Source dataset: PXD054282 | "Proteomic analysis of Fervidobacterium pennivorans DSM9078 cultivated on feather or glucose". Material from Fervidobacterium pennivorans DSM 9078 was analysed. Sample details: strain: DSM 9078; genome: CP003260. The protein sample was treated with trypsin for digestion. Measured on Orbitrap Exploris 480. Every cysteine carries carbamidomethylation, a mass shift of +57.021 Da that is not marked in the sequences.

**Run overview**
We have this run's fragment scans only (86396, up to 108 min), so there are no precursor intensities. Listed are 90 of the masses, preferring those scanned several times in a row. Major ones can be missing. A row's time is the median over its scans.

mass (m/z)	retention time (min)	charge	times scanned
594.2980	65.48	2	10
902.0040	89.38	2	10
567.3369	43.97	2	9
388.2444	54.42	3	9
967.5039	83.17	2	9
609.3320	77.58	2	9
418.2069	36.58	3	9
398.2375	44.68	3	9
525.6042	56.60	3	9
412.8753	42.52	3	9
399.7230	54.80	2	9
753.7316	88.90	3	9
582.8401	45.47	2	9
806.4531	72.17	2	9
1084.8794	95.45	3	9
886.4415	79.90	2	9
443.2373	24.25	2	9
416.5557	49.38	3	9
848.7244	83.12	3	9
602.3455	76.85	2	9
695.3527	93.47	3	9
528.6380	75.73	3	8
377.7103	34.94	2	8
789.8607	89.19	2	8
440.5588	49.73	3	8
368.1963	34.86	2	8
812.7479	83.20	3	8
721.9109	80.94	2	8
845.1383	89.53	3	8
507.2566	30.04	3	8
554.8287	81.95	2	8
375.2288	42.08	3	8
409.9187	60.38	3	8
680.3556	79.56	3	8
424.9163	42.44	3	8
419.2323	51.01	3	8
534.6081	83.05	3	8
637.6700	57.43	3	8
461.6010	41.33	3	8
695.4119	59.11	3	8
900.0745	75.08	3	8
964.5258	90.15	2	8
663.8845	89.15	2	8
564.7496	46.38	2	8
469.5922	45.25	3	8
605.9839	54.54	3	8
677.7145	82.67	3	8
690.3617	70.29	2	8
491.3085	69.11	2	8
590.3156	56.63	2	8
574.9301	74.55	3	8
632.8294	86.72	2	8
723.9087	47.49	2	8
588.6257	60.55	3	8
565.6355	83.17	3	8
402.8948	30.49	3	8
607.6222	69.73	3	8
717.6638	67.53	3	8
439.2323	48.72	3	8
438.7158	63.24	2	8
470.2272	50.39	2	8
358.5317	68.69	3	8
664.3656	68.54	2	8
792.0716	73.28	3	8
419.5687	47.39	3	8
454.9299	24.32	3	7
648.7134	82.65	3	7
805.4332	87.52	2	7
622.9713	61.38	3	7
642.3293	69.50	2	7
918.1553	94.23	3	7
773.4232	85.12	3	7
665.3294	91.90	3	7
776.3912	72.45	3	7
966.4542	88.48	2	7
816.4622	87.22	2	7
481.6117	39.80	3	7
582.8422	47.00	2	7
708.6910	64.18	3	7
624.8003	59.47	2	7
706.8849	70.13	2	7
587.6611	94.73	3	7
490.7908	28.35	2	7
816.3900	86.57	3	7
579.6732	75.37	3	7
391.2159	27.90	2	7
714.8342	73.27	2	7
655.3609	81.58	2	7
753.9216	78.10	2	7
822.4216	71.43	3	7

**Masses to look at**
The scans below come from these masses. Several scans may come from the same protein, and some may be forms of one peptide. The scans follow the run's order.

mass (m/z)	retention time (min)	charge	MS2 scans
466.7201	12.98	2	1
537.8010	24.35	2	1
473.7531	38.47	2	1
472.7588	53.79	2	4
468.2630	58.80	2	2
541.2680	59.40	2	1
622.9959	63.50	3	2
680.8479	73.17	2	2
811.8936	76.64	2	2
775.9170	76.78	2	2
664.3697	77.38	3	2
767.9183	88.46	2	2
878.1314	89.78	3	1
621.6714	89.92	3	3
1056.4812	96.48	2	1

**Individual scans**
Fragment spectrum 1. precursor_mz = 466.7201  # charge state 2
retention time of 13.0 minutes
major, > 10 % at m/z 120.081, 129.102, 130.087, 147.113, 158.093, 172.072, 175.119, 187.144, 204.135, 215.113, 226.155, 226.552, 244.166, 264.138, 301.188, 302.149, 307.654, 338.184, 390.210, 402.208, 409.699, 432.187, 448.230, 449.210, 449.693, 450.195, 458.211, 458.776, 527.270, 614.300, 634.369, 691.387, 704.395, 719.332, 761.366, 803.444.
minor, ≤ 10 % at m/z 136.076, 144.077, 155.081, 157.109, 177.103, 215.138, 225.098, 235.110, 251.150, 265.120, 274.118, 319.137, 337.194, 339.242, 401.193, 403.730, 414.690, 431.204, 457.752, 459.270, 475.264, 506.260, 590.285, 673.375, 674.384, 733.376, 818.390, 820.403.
Fragment ions: {"175.12": "y(1) +R", "390.21": "y(3) +SQ", "527.27": "y(4) +H", "264.14": "y(4)(2+)", "614.30": "y(5) +S", "307.65": "y(5)(2+)", "761.37": "y(6) +F", "818.39": "y(7) +G", "409.70": "y(7)(2+)", "172.07": "b(2) +NG", "319.14": "b(3) +F", "157.11": "y(1)-H2O", "158.09": "y(1)-NH3", "144.08": "a(2)", "458.21": "prec-NH3(2+)", "120.08": "immonium F"}
Peptide matches:
1. NGFSHSQR, 99%
Source protein: HD-GYP domain-containing protein (Ferpe_0945, H9UC12)

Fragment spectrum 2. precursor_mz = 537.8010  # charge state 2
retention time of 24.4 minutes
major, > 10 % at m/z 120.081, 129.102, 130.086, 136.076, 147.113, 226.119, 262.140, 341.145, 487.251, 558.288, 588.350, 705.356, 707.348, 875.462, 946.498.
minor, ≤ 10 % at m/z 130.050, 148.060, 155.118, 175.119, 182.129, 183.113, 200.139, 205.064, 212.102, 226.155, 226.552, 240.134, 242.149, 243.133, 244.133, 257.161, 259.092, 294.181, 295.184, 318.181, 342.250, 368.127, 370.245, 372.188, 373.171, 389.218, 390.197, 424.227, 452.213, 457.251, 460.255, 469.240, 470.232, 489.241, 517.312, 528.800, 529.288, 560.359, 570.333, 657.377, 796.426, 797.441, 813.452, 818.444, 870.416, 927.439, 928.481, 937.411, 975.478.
Fragment ions: {"147.11": "y(1) +K", "262.14": "y(2) +D", "390.20": "y(3) +Q", "487.25": "y(4) +P", "558.29": "y(5) +A", "705.36": "y(6) +F", "818.44": "y(7) +L", "875.46": "y(8) +G", "946.50": "y(9) +A", "200.14": "b(2) +KA", "257.16": "b(3) +G", "370.25": "b(4) +L", "517.31": "b(5) +F", "588.35": "b(6) +A", "928.48": "b(9) +PQD", "129.10": "y(1)-H2O", "130.09": "y(1)-NH3", "372.19": "y(3)-H2O", "373.17": "y(3)-NH3", "469.24": "y(4)-H2O", "182.13": "b(2)-H2O", "183.11": "b(2)-NH3", "240.13": "b(3)-NH3", "342.25": "a(4)", "560.36": "a(6)", "528.80": "prec-H2O(2+)", "529.29": "prec-NH3(2+)", "226.12": "internal PQ", "242.15": "internal AGL", "318.18": "internal GLF", "341.15": "internal PQD", "389.22": "internal AGLF", "120.08": "immonium F"}
Peptide matches:
1. KAGLFAPQDK, 99%
Source protein: HD-GYP domain-containing protein (Ferpe_0945, H9UC12)

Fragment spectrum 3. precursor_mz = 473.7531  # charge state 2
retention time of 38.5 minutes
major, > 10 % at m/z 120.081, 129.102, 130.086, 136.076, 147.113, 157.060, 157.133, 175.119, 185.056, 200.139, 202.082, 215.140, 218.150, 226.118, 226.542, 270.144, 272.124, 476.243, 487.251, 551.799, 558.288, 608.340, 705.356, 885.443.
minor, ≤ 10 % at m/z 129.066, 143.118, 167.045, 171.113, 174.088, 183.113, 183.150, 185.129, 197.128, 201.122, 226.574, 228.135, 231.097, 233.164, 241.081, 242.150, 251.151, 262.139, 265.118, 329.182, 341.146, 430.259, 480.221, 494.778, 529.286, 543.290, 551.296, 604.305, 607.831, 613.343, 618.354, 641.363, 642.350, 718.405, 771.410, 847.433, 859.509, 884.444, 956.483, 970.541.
Against scan 2, this peptide measures about 128.10 Da lighter. Shared peaks include that scan's y(1), y(2), y(4), y(5) and y(6). Shifted by that mass: that scan's b(3) to 129.07 (b(2) here), b(4) to 242.15 (b(3) here).
Fragment ions: {"147.11": "y(1) +K", "262.14": "y(2) +D", "487.25": "y(4) +PQ", "558.29": "y(5) +A", "705.36": "y(6) +F", "129.07": "b(2) +AG", "242.15": "b(3) +L", "129.10": "y(1)-H2O", "130.09": "y(1)-NH3", "341.15": "internal PQD", "120.08": "immonium F"}
Peptide matches:
1. AGLFAPQDK, 99%
Source protein: HD-GYP domain-containing protein (Ferpe_0945, H9UC12)

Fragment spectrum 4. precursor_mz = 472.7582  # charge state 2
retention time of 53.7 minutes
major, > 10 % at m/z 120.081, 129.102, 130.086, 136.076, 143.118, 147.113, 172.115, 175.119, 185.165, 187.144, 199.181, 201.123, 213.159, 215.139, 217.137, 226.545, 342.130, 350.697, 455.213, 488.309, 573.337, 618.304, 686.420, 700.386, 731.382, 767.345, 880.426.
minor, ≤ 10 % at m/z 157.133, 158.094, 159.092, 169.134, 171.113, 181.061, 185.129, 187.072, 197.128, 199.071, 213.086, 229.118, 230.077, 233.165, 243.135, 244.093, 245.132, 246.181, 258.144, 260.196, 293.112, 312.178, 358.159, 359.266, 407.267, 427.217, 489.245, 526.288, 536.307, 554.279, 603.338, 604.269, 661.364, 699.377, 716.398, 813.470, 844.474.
Fragment ions: {"147.11": "y(1) +K", "246.18": "y(2) +V", "359.27": "y(3) +L", "488.31": "y(4) +E", "603.34": "y(5) +D", "700.39": "y(6) +P", "350.70": "y(6)(2+)", "813.47": "y(7) +L", "245.13": "b(2) +ML", "129.10": "y(1)-H2O", "130.09": "y(1)-NH3", "217.14": "a(2)", "342.13": "internal PDE", "358.16": "internal DEL", "455.21": "internal LPDE", "554.28": "internal PDELV"}
Peptide matches:
1. MLPDELVK, 99%
Source protein: HD-GYP domain-containing protein (Ferpe_0945, H9UC12)

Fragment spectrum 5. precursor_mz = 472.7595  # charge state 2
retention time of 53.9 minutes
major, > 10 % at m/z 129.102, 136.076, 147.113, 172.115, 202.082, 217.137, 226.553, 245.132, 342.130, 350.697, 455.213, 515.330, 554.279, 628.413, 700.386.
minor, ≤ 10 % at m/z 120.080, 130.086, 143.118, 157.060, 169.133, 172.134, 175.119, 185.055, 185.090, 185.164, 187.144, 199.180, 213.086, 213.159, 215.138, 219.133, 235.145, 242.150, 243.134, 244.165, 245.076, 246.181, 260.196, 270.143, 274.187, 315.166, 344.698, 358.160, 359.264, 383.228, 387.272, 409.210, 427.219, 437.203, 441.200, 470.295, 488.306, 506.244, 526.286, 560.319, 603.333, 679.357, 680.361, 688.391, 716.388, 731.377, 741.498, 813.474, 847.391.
The same precursor as scan 4 and at about the same time. Shared peaks include scan 4's y(1), y(2), y(3), y(4), y(5), y(6), y(6)(2+) and y(7).
Fragment ions: {"147.11": "y(1) +K", "246.18": "y(2) +V", "359.26": "y(3) +L", "488.31": "y(4) +E", "603.33": "y(5) +D", "700.39": "y(6) +P", "350.70": "y(6)(2+)", "813.47": "y(7) +L", "245.13": "b(2) +ML", "129.10": "y(1)-H2O", "130.09": "y(1)-NH3", "470.30": "y(4)-H2O", "217.14": "a(2)", "185.09": "internal PD-CO", "185.16": "internal LV-CO", "213.09": "internal PD", "213.16": "internal LV", "215.14": "internal EL-CO", "243.13": "internal EL", "245.08": "internal DE", "342.13": "internal PDE", "358.16": "internal DEL", "455.21": "internal LPDE", "554.28": "internal PDELV"}
Peptide matches:
1. MLPDELVK, 99%
Source protein: HD-GYP domain-containing protein (Ferpe_0945, H9UC12)
Probably mixed in: SNLIQIVR, 2+, precursor 471.79. Ions: y(1) 175.12, b(2) 202.08, y(2) 274.19, b(3) 315.17, y(3) 387.27, y(4) 515.33, y(5) 628.41, y(6) 741.50

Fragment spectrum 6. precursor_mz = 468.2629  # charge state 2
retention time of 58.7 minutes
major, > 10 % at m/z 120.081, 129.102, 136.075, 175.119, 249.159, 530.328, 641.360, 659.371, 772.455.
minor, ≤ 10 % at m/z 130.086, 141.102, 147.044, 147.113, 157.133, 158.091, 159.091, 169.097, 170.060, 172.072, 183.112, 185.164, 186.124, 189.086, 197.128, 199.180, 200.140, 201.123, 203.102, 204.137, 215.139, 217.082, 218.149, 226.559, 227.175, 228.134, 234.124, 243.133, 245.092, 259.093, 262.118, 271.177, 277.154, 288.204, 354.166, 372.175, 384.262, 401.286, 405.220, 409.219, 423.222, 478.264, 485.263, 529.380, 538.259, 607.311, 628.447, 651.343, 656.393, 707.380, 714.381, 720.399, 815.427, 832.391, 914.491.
Fragment ions: {"175.12": "y(1) +R", "288.20": "y(2) +L", "401.29": "y(3) +L", "530.33": "y(4) +E", "659.37": "y(5) +E", "772.46": "y(6) +I", "277.15": "b(2) +YI", "158.09": "y(1)-NH3", "271.18": "y(2)-NH3", "384.26": "y(3)-NH3", "641.36": "y(5)-H2O", "249.16": "a(2)", "199.18": "internal LL-CO", "215.14": "internal IE-CO", "227.18": "internal LL", "243.13": "internal IE", "259.09": "internal EE", "354.17": "internal IEE-H2O", "372.18": "internal IEE", "485.26": "internal IEEL", "136.08": "immonium Y"}
Peptide matches:
1. YIEELLR, 95%
Source protein: HD-GYP domain-containing protein (Ferpe_0945, H9UC12)

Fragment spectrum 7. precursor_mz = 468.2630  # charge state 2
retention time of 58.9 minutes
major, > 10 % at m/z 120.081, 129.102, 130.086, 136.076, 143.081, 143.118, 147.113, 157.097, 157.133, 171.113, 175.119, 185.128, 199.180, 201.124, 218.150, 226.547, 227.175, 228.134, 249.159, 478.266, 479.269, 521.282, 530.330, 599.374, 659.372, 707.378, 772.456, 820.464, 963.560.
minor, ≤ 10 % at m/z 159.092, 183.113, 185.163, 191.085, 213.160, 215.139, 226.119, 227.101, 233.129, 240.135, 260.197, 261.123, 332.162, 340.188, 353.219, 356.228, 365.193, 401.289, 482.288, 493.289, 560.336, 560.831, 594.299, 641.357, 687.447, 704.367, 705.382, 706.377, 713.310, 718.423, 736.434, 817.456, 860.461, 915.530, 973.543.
Same precursor as scan 6 and at about the same time. Recurring here: scan 6's y(1), y(3), y(4), y(5) and y(6).
Fragment ions: {"175.12": "y(1) +R", "401.29": "y(3) +LL", "530.33": "y(4) +E", "659.37": "y(5) +E", "772.46": "y(6) +I", "641.36": "y(5)-H2O", "249.16": "a(2)", "136.08": "immonium Y"}
Peptide matches:
1. YIEELLR, 90%
Source protein: HD-GYP domain-containing protein (Ferpe_0945, H9UC12)

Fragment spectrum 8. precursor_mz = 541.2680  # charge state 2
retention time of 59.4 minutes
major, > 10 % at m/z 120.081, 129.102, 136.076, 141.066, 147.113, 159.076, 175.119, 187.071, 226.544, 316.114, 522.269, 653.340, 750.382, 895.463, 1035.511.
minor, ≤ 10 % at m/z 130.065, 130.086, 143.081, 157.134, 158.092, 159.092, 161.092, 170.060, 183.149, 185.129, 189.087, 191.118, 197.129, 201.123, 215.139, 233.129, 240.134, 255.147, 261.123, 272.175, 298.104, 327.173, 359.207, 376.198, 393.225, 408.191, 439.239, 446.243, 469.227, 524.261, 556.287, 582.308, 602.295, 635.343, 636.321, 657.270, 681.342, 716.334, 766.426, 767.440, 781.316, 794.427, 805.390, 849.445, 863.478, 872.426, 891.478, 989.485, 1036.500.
Fragment ions: {"175.12": "y(1) +R", "393.23": "y(3) +FA", "556.29": "y(4) +Y", "653.34": "y(5) +P", "327.17": "y(5)(2+)", "766.43": "y(6) +I", "895.46": "y(7) +E", "187.07": "b(2) +GE", "316.11": "b(3) +E", "158.09": "y(1)-NH3", "376.20": "y(3)-NH3", "298.10": "b(3)-H2O", "159.08": "a(2)", "233.13": "internal PY-CO", "261.12": "internal PY", "408.19": "internal PYF", "469.23": "internal EEIP", "120.08": "immonium F", "136.08": "immonium Y"}
Peptide matches:
1. GEEIPYFAR, 99%
Source protein: HD-GYP domain-containing protein (Ferpe_0945, H9UC12)
Probably mixed in: LAFEKGEVDIYSPR, 3+, precursor 541.95. Ions: b(2) 185.13, y(4) 522.27, y(6) 750.38, y(7) 849.45, y(9) 1035.51

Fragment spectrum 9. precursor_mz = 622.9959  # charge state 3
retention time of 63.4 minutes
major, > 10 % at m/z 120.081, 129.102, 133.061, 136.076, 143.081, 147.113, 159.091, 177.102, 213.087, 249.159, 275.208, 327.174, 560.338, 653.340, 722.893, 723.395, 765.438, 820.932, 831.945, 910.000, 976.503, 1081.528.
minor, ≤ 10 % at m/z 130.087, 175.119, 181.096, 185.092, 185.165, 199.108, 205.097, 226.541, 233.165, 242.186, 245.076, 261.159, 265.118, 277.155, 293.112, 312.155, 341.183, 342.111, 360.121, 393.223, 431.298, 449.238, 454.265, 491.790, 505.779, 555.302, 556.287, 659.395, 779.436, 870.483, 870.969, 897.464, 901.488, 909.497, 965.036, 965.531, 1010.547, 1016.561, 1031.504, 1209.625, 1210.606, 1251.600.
Compared with scan 8, the neutral mass is about 785.44 Da heavier. The peaks in common include scan 8's y(1), y(3), y(4), y(5) and y(5)(2+).
Fragment ions: {"175.12": "y(1) +R", "393.22": "y(3) +FA", "556.29": "y(4) +Y", "653.34": "y(5) +P", "327.17": "y(5)(2+)", "1081.53": "y(9)", "1209.63": "y(10) +K", "831.95": "y(14)(2+)", "205.10": "b(2) +GF", "177.10": "a(2)", "341.18": "internal PDK", "454.27": "internal PDKL", "120.08": "immonium F", "136.08": "immonium Y"}
Peptide matches:
1. GFPDKLKGEEIPYFAR, 90%
Source protein: HD-GYP domain-containing protein (Ferpe_0945, H9UC12)

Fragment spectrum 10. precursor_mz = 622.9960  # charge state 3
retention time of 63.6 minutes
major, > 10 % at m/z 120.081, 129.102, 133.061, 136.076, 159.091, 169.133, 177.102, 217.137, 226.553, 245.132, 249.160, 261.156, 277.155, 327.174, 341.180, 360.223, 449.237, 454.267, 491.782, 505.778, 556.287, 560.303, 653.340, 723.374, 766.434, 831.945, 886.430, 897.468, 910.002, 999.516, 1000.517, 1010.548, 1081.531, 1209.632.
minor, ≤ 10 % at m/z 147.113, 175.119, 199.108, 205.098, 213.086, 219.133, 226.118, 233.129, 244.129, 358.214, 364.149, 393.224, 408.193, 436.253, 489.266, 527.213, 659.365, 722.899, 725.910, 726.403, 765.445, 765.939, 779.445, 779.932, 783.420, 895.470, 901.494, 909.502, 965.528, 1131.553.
The same precursor as scan 9 and at about the same time. Recurring here: scan 9's y(1), y(3), y(4), y(5), y(5)(2+), y(9), y(10) and y(14)(2+).
Fragment ions: {"175.12": "y(1) +R", "393.22": "y(3) +FA", "556.29": "y(4) +Y", "653.34": "y(5) +P", "327.17": "y(5)(2+)", "766.43": "y(6) +I", "895.47": "y(7) +E", "1081.53": "y(9) +GE", "1209.63": "y(10) +K", "725.91": "y(12)(2+) +KL", "783.42": "y(13)(2+) +D", "831.95": "y(14)(2+) +P", "205.10": "b(2) +GF", "177.10": "a(2)", "341.18": "internal PDK", "408.19": "internal PYF", "454.27": "internal PDKL", "120.08": "immonium F", "136.08": "immonium Y"}
Peptide matches:
1. GFPDKLKGEEIPYFAR, 99%
Source protein: HD-GYP domain-containing protein (Ferpe_0945, H9UC12)
Probably mixed in: LMLYYAEVNK, 2+, precursor 622.32. Ions: y(1) 147.11, b(2) 245.13, y(2) 261.16, b(3) 358.21, y(3) 360.22, y(4) 489.27, y(5) 560.30, y(7) 886.43, y(8) 999.52

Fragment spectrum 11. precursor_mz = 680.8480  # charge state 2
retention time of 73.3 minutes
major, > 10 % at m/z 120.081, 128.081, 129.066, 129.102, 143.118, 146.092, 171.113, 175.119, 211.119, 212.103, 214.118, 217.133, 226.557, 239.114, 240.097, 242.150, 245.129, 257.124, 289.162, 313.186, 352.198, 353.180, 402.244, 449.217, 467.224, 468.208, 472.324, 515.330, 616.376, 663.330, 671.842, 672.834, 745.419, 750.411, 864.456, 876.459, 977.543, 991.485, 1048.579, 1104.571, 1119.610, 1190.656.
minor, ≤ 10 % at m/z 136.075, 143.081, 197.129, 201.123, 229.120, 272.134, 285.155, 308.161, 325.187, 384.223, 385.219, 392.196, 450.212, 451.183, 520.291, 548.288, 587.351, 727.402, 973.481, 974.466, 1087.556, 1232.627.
Fragment ions: none
Peptide matches: no confident match
A peptide near this m/z would explain some peaks: AVAAAINYDALIR, 2+, precursor 680.88. Ions: b(2) 171.11, y(1) 175.12, b(3) 242.15, b(4) 313.19, b(5) 384.22, y(4) 472.32, y(5) 587.35, y(6) 750.41, y(7) 864.46, y(8) 977.54, y(9) 1048.58, y(10) 1119.61, y(11) 1190.66

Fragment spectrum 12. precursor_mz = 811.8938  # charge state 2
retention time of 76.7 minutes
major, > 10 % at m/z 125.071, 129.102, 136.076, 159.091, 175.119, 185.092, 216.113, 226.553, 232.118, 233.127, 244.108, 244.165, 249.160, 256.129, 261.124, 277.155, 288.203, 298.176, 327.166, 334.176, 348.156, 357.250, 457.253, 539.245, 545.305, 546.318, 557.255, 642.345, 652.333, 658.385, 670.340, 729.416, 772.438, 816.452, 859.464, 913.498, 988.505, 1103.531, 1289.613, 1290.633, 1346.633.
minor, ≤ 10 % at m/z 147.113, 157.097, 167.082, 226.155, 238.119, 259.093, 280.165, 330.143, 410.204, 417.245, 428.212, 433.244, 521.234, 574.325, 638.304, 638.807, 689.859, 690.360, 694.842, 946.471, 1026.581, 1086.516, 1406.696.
Fragment ions: {"175.12": "y(1) +R", "288.20": "y(2) +L", "417.25": "y(3) +E", "545.31": "y(4) +Q", "658.39": "y(5) +I", "772.44": "y(6) +N", "859.46": "y(7) +S", "988.51": "y(8) +E", "1103.53": "y(9) +D", "1289.61": "y(10) +W", "1346.63": "y(11) +G", "277.16": "b(2) +YL", "334.18": "b(3) +G", "249.16": "a(2)", "216.11": "internal GW-CO", "244.11": "internal GW", "136.08": "immonium Y", "159.09": "immonium W"}
Peptide matches:
1. YLGWDESNIQELR, 99%
Source protein: HD-GYP domain-containing protein (Ferpe_0945, H9UC12)
Probably mixed in: YPSLLGM[Oxidation]NKDGTLIPSAATEIPK, 3+, precursor 811.43. Ions: y(1) 147.11, y(2) 244.17, b(2) 261.12, b(3) 348.16, y(3) 357.25, b(5) 574.33, y(7) 729.42, y(9) 913.50, y(10) 1026.58, b(13) 1406.70

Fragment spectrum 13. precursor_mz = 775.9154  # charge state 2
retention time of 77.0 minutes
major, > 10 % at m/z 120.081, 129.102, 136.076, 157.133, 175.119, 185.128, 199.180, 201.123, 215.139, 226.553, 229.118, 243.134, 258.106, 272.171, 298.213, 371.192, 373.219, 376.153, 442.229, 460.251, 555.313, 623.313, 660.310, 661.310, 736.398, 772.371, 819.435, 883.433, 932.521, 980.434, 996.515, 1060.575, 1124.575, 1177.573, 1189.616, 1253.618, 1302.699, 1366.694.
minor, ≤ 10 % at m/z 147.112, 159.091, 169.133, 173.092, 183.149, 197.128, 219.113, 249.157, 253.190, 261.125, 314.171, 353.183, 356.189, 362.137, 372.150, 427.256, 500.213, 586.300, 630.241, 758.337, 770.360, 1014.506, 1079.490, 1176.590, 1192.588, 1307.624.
Fragment ions: {"175.12": "y(1) +R", "373.22": "y(3) +PT", "460.25": "y(4) +S", "623.31": "y(5) +Y", "736.40": "y(6) +L", "883.43": "y(7) +M[Oxidation]", "996.52": "y(8) +L", "1124.58": "y(9) +Q", "1253.62": "y(10) +E", "1366.69": "y(11) +I", "185.13": "b(2) +IA", "298.21": "b(3) +I", "427.26": "b(4) +E", "555.31": "b(5) +Q", "356.19": "y(3)-NH3", "819.44": "y(7)-CH4SO", "932.52": "y(8)-CH4SO", "1060.58": "y(9)-CH4SO", "1189.62": "y(10)-CH4SO", "1302.70": "y(11)-CH4SO", "157.13": "a(2)", "215.14": "internal IE-CO", "243.13": "internal IE", "261.13": "internal LM[Oxidation]", "314.17": "internal AIE", "353.18": "internal IEQ-H2O", "371.19": "internal IEQ", "442.23": "internal AIEQ", "136.08": "immonium Y"}
Peptide matches:
1. IAIEQLM[Oxidation]LYSPTR, 99%
Source protein: HD-GYP domain-containing protein (Ferpe_0945, H9UC12)

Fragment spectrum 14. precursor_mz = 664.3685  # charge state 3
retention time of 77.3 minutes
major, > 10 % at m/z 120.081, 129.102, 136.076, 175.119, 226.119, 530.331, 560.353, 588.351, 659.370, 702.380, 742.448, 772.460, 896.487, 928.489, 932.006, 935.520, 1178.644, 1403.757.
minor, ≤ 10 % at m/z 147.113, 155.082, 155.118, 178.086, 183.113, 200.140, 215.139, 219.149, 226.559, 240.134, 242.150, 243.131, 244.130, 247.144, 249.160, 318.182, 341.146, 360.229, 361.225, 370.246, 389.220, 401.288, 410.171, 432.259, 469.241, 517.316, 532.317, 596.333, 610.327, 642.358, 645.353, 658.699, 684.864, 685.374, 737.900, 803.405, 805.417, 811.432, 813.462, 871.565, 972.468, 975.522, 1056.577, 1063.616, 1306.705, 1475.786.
Compared with scan 2, this peptide measures about 916.50 Da heavier. Shared peaks include that scan's b(2), b(4), b(5), b(6) and b(9). Shifted by that mass: that scan's y(1) to 1063.62 (y(8) here), y(2) to 1178.64 (y(9) here), y(3) to 1306.71 (y(10) here), y(4) to 1403.76 (y(11) here).
Fragment ions: {"175.12": "y(1) +R", "401.29": "y(3) +LL", "530.33": "y(4) +E", "659.37": "y(5) +E", "772.46": "y(6) +I", "935.52": "y(7) +Y", "1063.62": "y(8) +K", "532.32": "y(8)(2+)", "1178.64": "y(9) +D", "1306.71": "y(10) +Q", "1403.76": "y(11) +P", "702.38": "y(11)(2+)", "737.90": "y(12)(2+) +A", "811.43": "y(13)(2+) +F", "896.49": "y(15)(2+) +GL", "932.01": "y(16)(2+) +A", "200.14": "b(2) +KA", "370.25": "b(4) +GL", "517.32": "b(5) +F", "588.35": "b(6) +A", "813.46": "b(8) +PQ", "928.49": "b(9) +D", "1056.58": "b(10) +K", "610.33": "b(11)(2+) +Y", "183.11": "b(2)-NH3", "240.13": "b(3)-NH3", "120.08": "b(3)-H2O(2+)", "560.35": "a(6)", "658.70": "prec-NH3(3+)", "226.12": "internal PQ", "242.15": "internal AGL", "244.13": "internal DK", "318.18": "internal GLF", "341.15": "internal PQD", "389.22": "internal AGLF", "469.24": "internal PQDK", "136.08": "immonium Y"}
Peptide matches:
1. KAGLFAPQDKYIEELLR, 99%
Source protein: HD-GYP domain-containing protein (Ferpe_0945, H9UC12)

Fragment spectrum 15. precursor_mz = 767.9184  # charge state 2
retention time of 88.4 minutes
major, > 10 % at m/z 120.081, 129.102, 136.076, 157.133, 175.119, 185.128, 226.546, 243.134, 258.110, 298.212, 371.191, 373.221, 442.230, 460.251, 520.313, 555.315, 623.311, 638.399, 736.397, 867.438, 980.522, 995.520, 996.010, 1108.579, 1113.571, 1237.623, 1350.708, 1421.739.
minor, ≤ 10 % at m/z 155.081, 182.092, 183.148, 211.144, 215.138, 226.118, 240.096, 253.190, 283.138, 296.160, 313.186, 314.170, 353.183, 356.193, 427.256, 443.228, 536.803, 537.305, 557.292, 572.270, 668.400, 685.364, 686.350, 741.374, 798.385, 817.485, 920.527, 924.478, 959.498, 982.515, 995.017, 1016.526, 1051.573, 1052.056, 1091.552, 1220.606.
Compared with scan 13, this peptide measures about 15.99 Da lighter. Shared peaks include that scan's b(3), b(4), b(5), y(1), y(3), y(4), y(5) and y(6). Moved by the same mass: scan 13's y(7) to 867.44, y(8) to 980.52, y(9) to 1108.58, y(10) to 1237.62, y(11) to 1350.71.
Fragment ions: {"175.12": "y(1) +R", "373.22": "y(3) +PT", "460.25": "y(4) +S", "623.31": "y(5) +Y", "736.40": "y(6) +L", "867.44": "y(7) +M", "980.52": "y(8) +L", "1108.58": "y(9) +Q", "1237.62": "y(10) +E", "1350.71": "y(11) +I", "1421.74": "y(12) +A", "185.13": "b(2) +IA", "298.21": "b(3) +I", "427.26": "b(4) +E", "555.32": "b(5) +Q", "668.40": "b(6) +L", "356.19": "y(3)-NH3", "443.23": "y(4)-NH3", "1091.55": "y(9)-NH3", "1220.61": "y(10)-NH3", "537.31": "b(5)-H2O", "157.13": "a(2)", "215.14": "internal IE-CO", "240.10": "internal EQ-H2O", "243.13": "internal IE", "258.11": "internal EQ", "296.16": "internal AIE-H2O", "314.17": "internal AIE", "353.18": "internal IEQ-H2O", "371.19": "internal IEQ", "442.23": "internal AIEQ", "136.08": "immonium Y"}
Peptide matches:
1. IAIEQLMLYSPTR, 99%
Source protein: HD-GYP domain-containing protein (Ferpe_0945, H9UC12)
Probably mixed in: RVPTALPQGLLGYDPSLPLYK, 3+, precursor 766.77. Ions: y(4) 520.31, b(6) 638.40, y(7) 817.49, b(9) 920.53

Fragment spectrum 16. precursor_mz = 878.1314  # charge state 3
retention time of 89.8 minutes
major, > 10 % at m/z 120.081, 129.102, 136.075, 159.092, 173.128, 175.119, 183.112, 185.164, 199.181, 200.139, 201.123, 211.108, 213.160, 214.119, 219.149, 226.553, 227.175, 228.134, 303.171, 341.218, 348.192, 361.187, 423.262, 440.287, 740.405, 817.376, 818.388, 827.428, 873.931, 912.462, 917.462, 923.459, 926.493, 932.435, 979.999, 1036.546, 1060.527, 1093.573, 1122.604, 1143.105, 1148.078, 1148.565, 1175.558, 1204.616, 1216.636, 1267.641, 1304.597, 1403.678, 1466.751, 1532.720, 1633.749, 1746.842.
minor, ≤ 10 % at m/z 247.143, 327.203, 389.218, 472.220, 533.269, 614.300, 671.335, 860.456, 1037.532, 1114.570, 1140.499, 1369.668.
Relative to scan 1, the neutral mass is about 1699.95 Da heavier. The peaks in common include scan 1's y(1), y(5) and y(7).
Fragment ions: {"175.12": "y(1) +R", "614.30": "y(5)", "818.39": "y(7) +GF", "932.44": "y(8) +N", "1060.53": "y(9) +K", "1175.56": "y(10) +D", "1304.60": "y(11) +E", "1403.68": "y(12) +V", "1532.72": "y(13) +E", "1633.75": "y(14) +T", "817.38": "y(14)(2+)", "1746.84": "y(15) +L", "873.93": "y(15)(2+)", "923.46": "y(16)(2+) +V", "980.00": "y(17)(2+) +I", "1036.55": "y(18)(2+) +I", "1093.57": "y(19)(2+) +N", "1143.11": "y(20)(2+) +V", "1216.64": "y(21)(2+) +F", "201.12": "b(2) +SL", "348.19": "b(3) +F", "183.11": "b(2)-H2O", "173.13": "a(2)", "185.16": "internal IV-CO", "199.18": "internal II-CO", "200.14": "internal NI-CO", "213.16": "internal IV", "214.12": "internal VN", "219.15": "internal FV-CO", "227.18": "internal II", "228.13": "internal NI", "247.14": "internal FV", "327.20": "internal VNI", "341.22": "internal NII", "361.19": "internal FVN", "440.29": "internal VNII", "120.08": "immonium F"}
Peptide matches:
1. SLFVNIIVLTEVEDKNGFSHSQR, 99%
Source protein: HD-GYP domain-containing protein (Ferpe_0945, H9UC12)

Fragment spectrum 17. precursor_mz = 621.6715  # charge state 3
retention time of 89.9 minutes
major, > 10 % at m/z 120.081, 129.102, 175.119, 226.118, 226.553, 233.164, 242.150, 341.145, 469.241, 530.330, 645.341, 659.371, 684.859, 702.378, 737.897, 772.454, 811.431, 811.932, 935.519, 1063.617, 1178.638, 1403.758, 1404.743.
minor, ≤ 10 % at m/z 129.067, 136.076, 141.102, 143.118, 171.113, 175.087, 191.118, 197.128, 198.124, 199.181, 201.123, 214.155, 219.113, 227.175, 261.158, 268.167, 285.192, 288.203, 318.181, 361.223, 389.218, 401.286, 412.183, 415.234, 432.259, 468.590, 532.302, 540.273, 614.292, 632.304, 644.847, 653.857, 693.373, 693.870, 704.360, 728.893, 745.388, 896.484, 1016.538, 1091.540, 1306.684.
Against scan 14, this peptide measures about 128.09 Da lighter. Recurring here: that scan's y(8), y(9), y(10), y(11), y(11)(2+), y(12)(2+), y(13)(2+) and y(15)(2+). Moved by the same mass: scan 14's b(4) to 242.15 (b(3) here), b(5) to 389.22 (b(4) here).
Fragment ions: {"175.12": "y(1) +R", "288.20": "y(2) +L", "401.29": "y(3) +L", "530.33": "y(4) +E", "659.37": "y(5) +E", "772.45": "y(6) +I", "935.52": "y(7) +Y", "1063.62": "y(8) +K", "1178.64": "y(9) +D", "1306.68": "y(10) +Q", "653.86": "y(10)(2+)", "1403.76": "y(11) +P", "702.38": "y(11)(2+)", "737.90": "y(12)(2+) +A", "811.43": "y(13)(2+) +F", "896.48": "y(15)(2+) +GL", "129.07": "b(2) +AG", "242.15": "b(3) +L", "389.22": "b(4) +F", "1091.54": "b(10)", "644.85": "y(10)-H2O(2+)", "645.34": "y(10)-NH3(2+)", "693.37": "y(11)-H2O(2+)", "693.87": "y(11)-NH3(2+)", "728.89": "y(12)-H2O(2+)", "214.16": "a(3)", "361.22": "a(4)", "143.12": "internal GL-CO", "171.11": "internal GL", "191.12": "internal FA-CO", "198.12": "internal PQ-CO", "199.18": "internal LL-CO", "219.11": "internal FA", "226.12": "internal PQ", "227.18": "internal LL", "233.16": "internal LF-CO", "261.16": "internal LF", "318.18": "internal GLF", "341.15": "internal PQD", "412.18": "internal APQD", "469.24": "internal PQDK", "632.30": "internal PQDKY", "745.39": "internal PQDKYI", "120.08": "immonium F", "136.08": "immonium Y", "811.93": "y(13)(2+) M+1"}
Peptide matches:
1. AGLFAPQDKYIEELLR, 99%
Source protein: HD-GYP domain-containing protein (Ferpe_0945, H9UC12)

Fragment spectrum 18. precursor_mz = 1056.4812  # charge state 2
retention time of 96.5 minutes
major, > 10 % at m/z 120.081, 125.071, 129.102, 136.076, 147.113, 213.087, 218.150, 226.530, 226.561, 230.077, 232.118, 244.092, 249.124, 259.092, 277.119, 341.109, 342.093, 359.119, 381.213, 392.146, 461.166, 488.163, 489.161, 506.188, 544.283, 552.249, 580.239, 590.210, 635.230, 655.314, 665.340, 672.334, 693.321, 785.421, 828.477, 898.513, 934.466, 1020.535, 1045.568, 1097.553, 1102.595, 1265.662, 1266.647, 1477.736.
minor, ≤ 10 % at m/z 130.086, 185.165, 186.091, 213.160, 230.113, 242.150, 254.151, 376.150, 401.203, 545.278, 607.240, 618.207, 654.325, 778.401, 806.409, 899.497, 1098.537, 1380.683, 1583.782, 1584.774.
Fragment ions: {"147.11": "y(1) +K", "218.15": "y(2) +A", "381.21": "y(3) +Y", "544.28": "y(4) +Y", "672.33": "y(5) +Q", "785.42": "y(6) +L", "898.51": "y(7) +I", "1045.57": "y(8) +F", "1102.60": "y(9) +G", "1265.66": "y(10) +Y", "1380.68": "y(11) +D", "1477.74": "y(12) +P", "277.12": "b(2) +FE", "392.15": "b(3) +D", "506.19": "b(4) +N", "635.23": "b(5) +E", "129.10": "y(1)-H2O", "130.09": "y(1)-NH3", "655.31": "y(5)-NH3", "489.16": "b(4)-NH3", "618.21": "b(5)-NH3", "249.12": "a(2)", "607.24": "a(5)", "213.09": "internal PD", "230.08": "internal DN", "242.15": "internal LQ", "244.09": "internal NE", "341.11": "internal EDN-H2O", "359.12": "internal EDN", "376.15": "internal PDY", "488.16": "internal EDNE", "580.24": "internal PDYGF", "693.32": "internal PDYGFI", "120.08": "immonium F", "136.08": "immonium Y"}
Peptide matches:
1. FEDNEPDYGFILQYYAK, 99%
Source protein: HD-GYP domain-containing protein (Ferpe_0945, H9UC12)

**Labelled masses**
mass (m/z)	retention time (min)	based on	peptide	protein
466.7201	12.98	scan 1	NGFSHSQR	HD-GYP domain-containing protein (H9UC12)
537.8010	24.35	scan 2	KAGLFAPQDK	HD-GYP domain-containing protein (H9UC12)
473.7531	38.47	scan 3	AGLFAPQDK	HD-GYP domain-containing protein (H9UC12)
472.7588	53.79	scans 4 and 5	MLPDELVK	HD-GYP domain-containing protein (H9UC12)
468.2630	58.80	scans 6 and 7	YIEELLR	HD-GYP domain-containing protein (H9UC12)
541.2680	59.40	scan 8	GEEIPYFAR	HD-GYP domain-containing protein (H9UC12)
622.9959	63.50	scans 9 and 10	GFPDKLKGEEIPYFAR	HD-GYP domain-containing protein (H9UC12)
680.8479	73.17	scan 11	unknown	-
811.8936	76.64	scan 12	YLGWDESNIQELR	HD-GYP domain-containing protein (H9UC12)
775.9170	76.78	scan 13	IAIEQLM[Oxidation]LYSPTR	HD-GYP domain-containing protein (H9UC12)
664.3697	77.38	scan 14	KAGLFAPQDKYIEELLR	HD-GYP domain-containing protein (H9UC12)
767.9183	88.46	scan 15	IAIEQLMLYSPTR	HD-GYP domain-containing protein (H9UC12)
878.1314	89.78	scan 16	SLFVNIIVLTEVEDKNGFSHSQR	HD-GYP domain-containing protein (H9UC12)
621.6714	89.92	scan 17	AGLFAPQDKYIEELLR	HD-GYP domain-containing protein (H9UC12)
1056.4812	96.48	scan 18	FEDNEPDYGFILQYYAK	HD-GYP domain-containing protein (H9UC12)

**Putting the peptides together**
- Scans 1, 2, 3, 4, 5, 6, 7, 8, 9, 10, 12, 13, 14, 15, 16, 17 and 18: 13 peptides of HD-GYP domain-containing protein (Ferpe_0945, H9UC12). These scans cover residues 1-8, 48-104, 115-127, 138-150 and 193-208 of its 270 residues.